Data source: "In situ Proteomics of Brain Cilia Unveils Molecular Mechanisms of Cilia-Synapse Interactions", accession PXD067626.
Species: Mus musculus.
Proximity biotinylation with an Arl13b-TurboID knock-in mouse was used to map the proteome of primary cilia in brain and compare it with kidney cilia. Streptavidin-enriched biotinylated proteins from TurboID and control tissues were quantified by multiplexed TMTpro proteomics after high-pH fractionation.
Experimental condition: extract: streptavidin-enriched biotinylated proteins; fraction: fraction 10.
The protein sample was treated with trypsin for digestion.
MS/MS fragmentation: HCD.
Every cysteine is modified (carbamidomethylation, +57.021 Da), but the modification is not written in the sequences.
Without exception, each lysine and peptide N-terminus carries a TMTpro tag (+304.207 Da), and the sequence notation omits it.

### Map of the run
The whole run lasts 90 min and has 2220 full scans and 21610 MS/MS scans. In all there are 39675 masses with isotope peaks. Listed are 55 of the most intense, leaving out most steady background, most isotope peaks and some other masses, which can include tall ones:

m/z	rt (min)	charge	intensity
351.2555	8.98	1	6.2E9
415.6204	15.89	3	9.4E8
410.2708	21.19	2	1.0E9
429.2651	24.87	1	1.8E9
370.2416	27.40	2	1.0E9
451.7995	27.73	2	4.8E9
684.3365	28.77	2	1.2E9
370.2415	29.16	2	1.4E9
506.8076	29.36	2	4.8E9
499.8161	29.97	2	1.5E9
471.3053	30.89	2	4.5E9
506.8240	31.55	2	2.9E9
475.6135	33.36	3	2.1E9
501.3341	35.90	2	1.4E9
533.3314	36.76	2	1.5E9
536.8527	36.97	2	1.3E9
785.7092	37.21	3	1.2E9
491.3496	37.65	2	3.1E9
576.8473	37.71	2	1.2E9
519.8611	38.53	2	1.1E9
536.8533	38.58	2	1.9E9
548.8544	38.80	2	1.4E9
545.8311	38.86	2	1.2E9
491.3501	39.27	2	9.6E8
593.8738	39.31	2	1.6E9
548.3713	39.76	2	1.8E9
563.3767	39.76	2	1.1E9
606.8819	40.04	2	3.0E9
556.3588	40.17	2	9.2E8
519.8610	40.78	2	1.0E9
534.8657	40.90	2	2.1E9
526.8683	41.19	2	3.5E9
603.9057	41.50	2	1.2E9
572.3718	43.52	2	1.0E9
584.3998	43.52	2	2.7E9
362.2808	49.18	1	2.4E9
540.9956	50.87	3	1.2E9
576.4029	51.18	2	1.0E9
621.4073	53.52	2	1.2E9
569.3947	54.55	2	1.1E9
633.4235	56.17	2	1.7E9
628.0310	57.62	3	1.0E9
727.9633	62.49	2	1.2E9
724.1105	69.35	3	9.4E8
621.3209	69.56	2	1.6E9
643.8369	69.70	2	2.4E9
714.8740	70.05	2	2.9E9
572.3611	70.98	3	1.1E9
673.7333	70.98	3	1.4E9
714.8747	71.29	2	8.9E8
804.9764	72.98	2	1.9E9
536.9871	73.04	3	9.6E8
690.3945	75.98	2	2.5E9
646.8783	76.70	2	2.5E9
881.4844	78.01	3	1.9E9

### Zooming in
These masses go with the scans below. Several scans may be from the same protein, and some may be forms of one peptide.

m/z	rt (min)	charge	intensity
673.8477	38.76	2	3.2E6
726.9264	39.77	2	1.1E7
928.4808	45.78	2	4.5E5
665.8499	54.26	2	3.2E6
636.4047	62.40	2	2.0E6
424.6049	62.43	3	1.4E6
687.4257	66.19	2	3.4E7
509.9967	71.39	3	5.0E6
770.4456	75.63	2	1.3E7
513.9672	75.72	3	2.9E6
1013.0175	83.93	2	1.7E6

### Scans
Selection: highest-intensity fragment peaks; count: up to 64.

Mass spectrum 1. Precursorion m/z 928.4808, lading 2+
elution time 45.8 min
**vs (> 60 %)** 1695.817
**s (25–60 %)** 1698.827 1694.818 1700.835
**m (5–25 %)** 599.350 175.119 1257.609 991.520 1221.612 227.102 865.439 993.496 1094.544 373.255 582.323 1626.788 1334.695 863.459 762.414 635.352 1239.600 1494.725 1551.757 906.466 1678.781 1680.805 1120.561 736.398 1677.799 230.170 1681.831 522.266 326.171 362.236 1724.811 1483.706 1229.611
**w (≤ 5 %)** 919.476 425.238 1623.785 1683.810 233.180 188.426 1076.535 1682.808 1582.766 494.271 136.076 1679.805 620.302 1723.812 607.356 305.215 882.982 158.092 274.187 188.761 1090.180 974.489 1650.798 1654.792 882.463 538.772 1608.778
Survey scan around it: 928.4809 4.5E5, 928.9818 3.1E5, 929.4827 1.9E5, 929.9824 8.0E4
Annotation:
mz,ion
136.076,imm. Y
158.092,y1-NH3
175.119,y1
227.102,internal PE
274.187,y2
305.215,intact tag
326.171,internal PEV
362.236,b1
373.255,y3
425.238,internal PEVV
494.271,a2
522.266,b2
582.323,y5-NH3
599.350,y5
607.356,a3
635.352,b3
736.398,b4
762.414,y6
863.459,y7
865.439,b5
919.476,p-H2O²⁺
974.489,y8-NH3
991.520,y8
993.496,b6
1076.535,b7-H2O
1094.544,b7
1120.561,y9
1221.612,y10
1229.611,a8
1239.600,b8-H2O
1257.609,b8
1334.695,y11
1483.706,b10
1494.725,y12
1582.766,b11
1681.831,b12
Candidate: GCLTEQTYPEVVR
Confidence: very strong

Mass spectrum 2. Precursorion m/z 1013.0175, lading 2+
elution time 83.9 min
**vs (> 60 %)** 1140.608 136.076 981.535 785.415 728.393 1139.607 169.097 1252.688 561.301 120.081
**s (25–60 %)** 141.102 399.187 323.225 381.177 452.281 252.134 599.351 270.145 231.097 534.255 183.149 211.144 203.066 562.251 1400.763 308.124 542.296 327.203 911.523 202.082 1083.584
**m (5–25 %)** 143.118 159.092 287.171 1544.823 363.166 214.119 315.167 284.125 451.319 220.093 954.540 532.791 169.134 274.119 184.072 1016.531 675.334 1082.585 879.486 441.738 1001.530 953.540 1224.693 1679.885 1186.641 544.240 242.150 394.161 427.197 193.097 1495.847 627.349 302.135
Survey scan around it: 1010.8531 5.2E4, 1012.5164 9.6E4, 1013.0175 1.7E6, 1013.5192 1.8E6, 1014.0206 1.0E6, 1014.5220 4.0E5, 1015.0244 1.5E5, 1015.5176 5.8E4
Annotation:
mz,ion
120.081,imm. F
136.076,imm. Y
202.082,y2-H2O
203.066,y2-NH3
220.093,y2
284.125,internal EGP
302.135,y3-NH3
308.124,internal SGY
452.281,b1
599.351,b2
728.393,b3
785.415,b4
953.540,a6
981.535,b6
1082.585,b7
1139.607,b8
1140.608,b8 13C
1224.693,a9
1252.688,b9
Candidate: FFEGPVTGIFSGYVNS
Confidence: very strong

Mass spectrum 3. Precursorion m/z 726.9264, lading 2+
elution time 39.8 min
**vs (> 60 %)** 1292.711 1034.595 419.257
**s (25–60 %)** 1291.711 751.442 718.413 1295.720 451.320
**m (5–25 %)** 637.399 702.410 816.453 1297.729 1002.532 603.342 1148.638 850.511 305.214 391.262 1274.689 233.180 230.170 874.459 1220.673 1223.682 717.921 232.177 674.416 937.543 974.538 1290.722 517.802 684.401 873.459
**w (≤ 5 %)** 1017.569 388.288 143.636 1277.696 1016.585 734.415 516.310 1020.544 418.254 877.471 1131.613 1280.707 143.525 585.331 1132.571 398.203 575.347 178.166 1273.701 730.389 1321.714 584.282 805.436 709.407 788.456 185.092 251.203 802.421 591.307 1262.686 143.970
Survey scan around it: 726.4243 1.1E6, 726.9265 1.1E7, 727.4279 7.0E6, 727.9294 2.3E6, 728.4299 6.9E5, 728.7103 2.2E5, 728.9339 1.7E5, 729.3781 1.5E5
Annotation:
mz,ion
185.092,internal PS
305.214,intact tag
391.262,a1
398.203,internal PSVN
419.257,b1
451.320,y1
516.310,b2
517.802,y6²⁺
575.347,a3
584.282,internal PSVNW
585.331,b3-H2O
603.342,b3
637.399,y2
674.416,a4
684.401,b4-H2O
702.410,b4
717.921,p-H2O²⁺
718.413,p-NH3²⁺
734.415,y3-NH3
751.442,y3
788.456,a5
816.453,b5
850.511,y4
937.543,y5
974.538,a6
1002.532,b6
1016.585,y6-H2O
1017.569,y6-NH3
1034.595,y6
Candidate: NPSVNWK
Confidence: very strong

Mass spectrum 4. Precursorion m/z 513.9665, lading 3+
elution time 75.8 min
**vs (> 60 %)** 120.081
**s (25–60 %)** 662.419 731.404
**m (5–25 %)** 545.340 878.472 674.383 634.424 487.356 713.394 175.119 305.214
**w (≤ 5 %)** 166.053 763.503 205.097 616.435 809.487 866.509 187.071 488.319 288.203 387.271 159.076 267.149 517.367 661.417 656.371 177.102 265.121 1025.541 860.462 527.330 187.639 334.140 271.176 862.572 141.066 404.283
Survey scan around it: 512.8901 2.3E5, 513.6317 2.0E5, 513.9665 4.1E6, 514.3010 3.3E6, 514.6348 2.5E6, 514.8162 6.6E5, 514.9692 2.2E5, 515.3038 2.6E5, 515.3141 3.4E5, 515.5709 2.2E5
Annotation:
mz,ion
120.081,imm. F
141.066,internal GT-H2O
159.076,internal GT
175.119,y1
177.102,internal FG-CO
187.071,internal GE
205.097,internal FG
271.176,y2-NH3
288.203,y2
305.214,intact tag
334.140,internal FGE
387.271,y3
487.356,a2
488.319,y4
527.330,y5-H2O
545.340,y5
634.424,a3
656.371,y6-H2O
662.419,b3
674.383,y6
713.394,y7-H2O
731.404,y7
809.487,b4
860.462,y8-H2O
866.509,b5
878.472,y8
1025.541,y9
Candidate: PLFFGEGTVLR
Confidence: very strong

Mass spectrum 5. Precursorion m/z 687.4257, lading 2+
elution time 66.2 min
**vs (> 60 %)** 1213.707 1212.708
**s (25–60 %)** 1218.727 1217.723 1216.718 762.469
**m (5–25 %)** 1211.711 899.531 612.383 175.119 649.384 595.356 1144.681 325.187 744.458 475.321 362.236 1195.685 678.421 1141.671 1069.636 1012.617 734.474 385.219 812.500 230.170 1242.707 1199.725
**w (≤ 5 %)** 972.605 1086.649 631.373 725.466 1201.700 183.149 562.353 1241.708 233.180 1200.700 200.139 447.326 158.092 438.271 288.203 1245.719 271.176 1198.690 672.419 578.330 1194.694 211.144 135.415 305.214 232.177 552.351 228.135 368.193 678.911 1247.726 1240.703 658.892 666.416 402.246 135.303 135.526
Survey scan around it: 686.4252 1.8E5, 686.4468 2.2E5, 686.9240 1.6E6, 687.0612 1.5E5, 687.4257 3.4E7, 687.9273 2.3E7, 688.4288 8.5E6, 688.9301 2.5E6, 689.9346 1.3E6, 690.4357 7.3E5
Annotation:
mz,ion
158.092,y1-NH3
175.119,y1
271.176,y2-NH3
288.203,y2
305.214,intact tag
325.187,internal PIN
362.236,b1
385.219,y3-NH3
402.246,y3
438.271,internal IPIN
447.326,a2
475.321,b2
562.353,b3
595.356,y5-NH3
612.383,y5
631.373,b4-H2O
649.384,b4
678.421,p-H2O²⁺
678.911,p-NH3²⁺
725.466,y6
734.474,a5
744.458,b5-H2O
762.469,b5
812.500,y7
899.531,y8
972.605,b7
1012.617,y9
1086.649,b8
1199.725,b9
Candidate: GISSIPINLR
Confidence: very strong

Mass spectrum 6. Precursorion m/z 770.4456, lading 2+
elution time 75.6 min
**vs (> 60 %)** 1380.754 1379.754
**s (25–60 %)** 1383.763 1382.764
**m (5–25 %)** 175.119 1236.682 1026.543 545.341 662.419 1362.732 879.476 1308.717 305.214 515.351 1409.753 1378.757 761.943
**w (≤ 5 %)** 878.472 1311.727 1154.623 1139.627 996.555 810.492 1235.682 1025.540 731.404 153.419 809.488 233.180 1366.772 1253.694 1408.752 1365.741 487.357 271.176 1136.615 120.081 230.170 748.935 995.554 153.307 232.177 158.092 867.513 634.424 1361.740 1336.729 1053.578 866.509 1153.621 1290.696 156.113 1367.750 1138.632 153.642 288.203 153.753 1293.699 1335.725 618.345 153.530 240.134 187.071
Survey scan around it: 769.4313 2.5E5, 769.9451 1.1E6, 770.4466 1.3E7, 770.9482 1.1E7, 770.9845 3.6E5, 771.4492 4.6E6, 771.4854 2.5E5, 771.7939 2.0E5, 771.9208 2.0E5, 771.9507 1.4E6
Same neutral mass as scan 4, at another charge and at about the same time. The peaks in common include scan 4's b4, b5, y1, y2, y5, y7, y8 and y9.
Annotation:
mz,ion
120.081,imm. F
158.092,y1-NH3
175.119,y1
271.176,y2-NH3
288.203,y2
305.214,intact tag
487.357,a2
515.351,b2
545.341,y5
634.424,a3
662.419,b3
731.404,y7
809.488,b4
866.509,b5
878.472,y8
995.554,b6
1025.540,y9
1138.632,y10
1153.621,b8
Candidate: PLFFGEGTVLR
Confidence: very strong

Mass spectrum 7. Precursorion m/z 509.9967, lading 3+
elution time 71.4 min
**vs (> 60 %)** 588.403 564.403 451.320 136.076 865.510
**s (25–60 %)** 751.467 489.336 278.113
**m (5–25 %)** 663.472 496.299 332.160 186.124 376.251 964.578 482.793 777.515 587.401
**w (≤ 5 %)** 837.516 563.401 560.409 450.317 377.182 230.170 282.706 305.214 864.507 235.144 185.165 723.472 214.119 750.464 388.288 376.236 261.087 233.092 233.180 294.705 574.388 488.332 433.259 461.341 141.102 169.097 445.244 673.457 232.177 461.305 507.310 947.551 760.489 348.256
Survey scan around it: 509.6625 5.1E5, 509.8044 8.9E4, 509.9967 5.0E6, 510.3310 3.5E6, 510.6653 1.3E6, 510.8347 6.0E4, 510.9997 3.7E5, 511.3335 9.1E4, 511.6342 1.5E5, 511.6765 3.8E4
Annotation:
mz,ion
136.076,imm. Y
186.124,internal NV-CO
214.119,internal NV
278.113,internal YN
282.706,y2²⁺
305.214,intact tag
348.256,a1
376.251,b1
377.182,internal VYN
451.320,y1
461.341,a2
489.336,b2
560.409,a3
564.403,y2
588.403,b3
663.472,y3
723.472,a4
751.467,b4
760.489,y4-NH3
777.515,y4
837.516,a5
865.510,b5
947.551,b6-NH3
964.578,b6
Candidate: ALVYNVLK
Confidence: very strong

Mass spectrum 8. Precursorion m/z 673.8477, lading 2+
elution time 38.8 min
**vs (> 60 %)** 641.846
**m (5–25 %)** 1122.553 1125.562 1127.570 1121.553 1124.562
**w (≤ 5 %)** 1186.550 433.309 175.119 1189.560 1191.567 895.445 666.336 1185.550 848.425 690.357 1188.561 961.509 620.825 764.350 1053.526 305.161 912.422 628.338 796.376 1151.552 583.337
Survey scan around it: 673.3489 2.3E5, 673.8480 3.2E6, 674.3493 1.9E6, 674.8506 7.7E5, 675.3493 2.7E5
Annotation:
mz,ion
175.119,y1
305.161,y2-NH3
641.846,p-CH4SO²⁺
796.376,y6
848.425,b5-CH4SO
895.445,y7
912.422,b5
961.509,b6-CH4SO
Candidate: M[Oxidation]VSCNIFR
Confidence: strong

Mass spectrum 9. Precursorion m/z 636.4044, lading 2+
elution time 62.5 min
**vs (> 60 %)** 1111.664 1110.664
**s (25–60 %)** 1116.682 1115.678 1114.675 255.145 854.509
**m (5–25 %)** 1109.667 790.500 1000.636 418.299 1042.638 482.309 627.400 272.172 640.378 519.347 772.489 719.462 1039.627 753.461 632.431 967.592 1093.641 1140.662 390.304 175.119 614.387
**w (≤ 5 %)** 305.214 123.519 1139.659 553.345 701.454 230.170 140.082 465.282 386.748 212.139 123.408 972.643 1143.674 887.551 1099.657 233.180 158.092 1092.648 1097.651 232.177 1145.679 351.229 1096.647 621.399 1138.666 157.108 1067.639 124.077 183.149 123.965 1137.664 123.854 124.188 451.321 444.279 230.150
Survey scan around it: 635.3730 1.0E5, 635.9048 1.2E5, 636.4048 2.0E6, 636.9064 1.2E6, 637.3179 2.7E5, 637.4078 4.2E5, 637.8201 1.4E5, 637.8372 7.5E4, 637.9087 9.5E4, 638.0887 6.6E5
Annotation:
mz,ion
157.108,y1-H2O
158.092,y1-NH3
175.119,y1
255.145,y2-NH3
272.172,y2
305.214,intact tag
390.304,a1
418.299,b1
465.282,y4-NH3
482.309,y4
519.347,b2
553.345,y5
627.400,p-H2O²⁺
632.431,b3
640.378,y6
701.454,b4-H2O
719.462,b4
753.461,y7
772.489,b5-H2O
790.500,b5
854.509,y8
887.551,b6
972.643,a7
1000.636,b7
Candidate: LTISAPLPR
Confidence: very strong

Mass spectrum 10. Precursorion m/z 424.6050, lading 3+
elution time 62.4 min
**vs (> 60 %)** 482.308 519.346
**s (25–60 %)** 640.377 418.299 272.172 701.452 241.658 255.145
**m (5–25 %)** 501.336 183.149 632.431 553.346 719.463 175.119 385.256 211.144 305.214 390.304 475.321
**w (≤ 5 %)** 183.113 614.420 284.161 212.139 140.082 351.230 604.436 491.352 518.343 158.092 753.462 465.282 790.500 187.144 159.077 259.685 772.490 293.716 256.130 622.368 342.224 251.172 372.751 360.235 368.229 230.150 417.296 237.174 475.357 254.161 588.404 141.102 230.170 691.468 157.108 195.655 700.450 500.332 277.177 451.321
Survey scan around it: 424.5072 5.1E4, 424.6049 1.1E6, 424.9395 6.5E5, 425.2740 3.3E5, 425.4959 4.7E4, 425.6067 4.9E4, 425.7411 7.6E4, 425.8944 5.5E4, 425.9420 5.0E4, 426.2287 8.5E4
Same neutral mass as scan 9, in a different charge state and at about the same time. The peaks in common include scan 9's b4, b5, y1, y2, y4, y5, y6 and y7.
Annotation:
mz,ion
157.108,y1-H2O
158.092,y1-NH3
159.077,internal SA
175.119,y1
183.149,internal PL-CO
211.144,internal PL
241.658,y4²⁺
254.161,y2-H2O
255.145,y2-NH3
256.130,internal SAP
272.172,y2
277.177,y5²⁺
305.214,intact tag
368.229,y3-NH3
385.256,y3
390.304,a1
418.299,b1
465.282,y4-NH3
482.308,y4
491.352,a2
501.336,b2-H2O
519.346,b2
553.346,y5
604.436,a3
614.420,b3-H2O
622.368,y6-H2O
632.431,b3
640.377,y6
691.468,a4
701.452,b4-H2O
719.463,b4
753.462,y7
772.490,b5-H2O
790.500,b5
Candidate: LTISAPLPR
Confidence: very strong

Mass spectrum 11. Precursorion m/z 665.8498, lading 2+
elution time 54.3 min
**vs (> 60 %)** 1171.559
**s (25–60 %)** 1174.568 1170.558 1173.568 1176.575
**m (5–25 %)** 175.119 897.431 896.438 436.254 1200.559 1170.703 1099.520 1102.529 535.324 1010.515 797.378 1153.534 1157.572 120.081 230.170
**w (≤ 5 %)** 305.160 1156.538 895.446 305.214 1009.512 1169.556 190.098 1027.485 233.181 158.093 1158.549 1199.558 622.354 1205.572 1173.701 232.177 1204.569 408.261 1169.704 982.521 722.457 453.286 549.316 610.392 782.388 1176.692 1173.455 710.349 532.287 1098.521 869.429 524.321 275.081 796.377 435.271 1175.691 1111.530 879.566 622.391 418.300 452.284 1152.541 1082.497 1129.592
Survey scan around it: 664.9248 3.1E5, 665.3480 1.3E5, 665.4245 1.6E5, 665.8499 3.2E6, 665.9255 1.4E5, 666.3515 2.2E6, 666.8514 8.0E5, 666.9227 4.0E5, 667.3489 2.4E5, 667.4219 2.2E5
Compared with scan 8, this peptide measures about 16.00 Da lighter. The peaks in common include scan 8's y1, y6 and y7.
Annotation:
mz,ion
120.081,imm. F
158.093,y1-NH3
175.119,y1
305.160,y2-NH3
305.214,intact tag
408.261,a1
435.271,y3
436.254,b1
532.287,y4-NH3
535.324,b2
549.316,y4
622.354,b3
782.388,b4
796.377,y6
895.446,y7
1009.512,b6
Candidate: MVSCNIFR
Confidence: very strong

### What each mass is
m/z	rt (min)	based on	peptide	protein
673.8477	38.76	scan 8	M[Oxidation]VSCNIFR	Ppp2r5e
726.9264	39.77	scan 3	NPSVNWK	Cse1l
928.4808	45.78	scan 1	GCLTEQTYPEVVR	Ppp2r5e
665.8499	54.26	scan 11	MVSCNIFR	Ppp2r5e
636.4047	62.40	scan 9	LTISAPLPR	Dnm3
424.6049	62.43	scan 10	LTISAPLPR	Dnm3
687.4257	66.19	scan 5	GISSIPINLR	Dnm3
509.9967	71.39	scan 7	ALVYNVLK	Ppp2r5e (or a close relative)
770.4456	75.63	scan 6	PLFFGEGTVLR	Nt5c2
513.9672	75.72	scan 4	PLFFGEGTVLR	Nt5c2
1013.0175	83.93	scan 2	FFEGPVTGIFSGYVNS	Cse1l

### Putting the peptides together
- Scans 1, 7, 8 and 11: 3 peptides of Serine/threonine-protein phosphatase 2A 56 kDa regulatory subunit epsilon isoform (Ppp2r5e, Q61151). These scans cover residues 105-125 and 405-412 of its 467 residues. 1 of the peptides could also come from a close relative.
- Scans 2 and 3: 2 peptides of Exportin-2 (Cse1l, Q9ERK4). These scans cover residues 396-411 and 419-425 of its 971 residues.
- Scans 5, 9 and 10: 2 peptides of Dynamin-3 (Dnm3, Q8BZ98). These scans cover residues 114-123 and 774-782 of its 863 residues.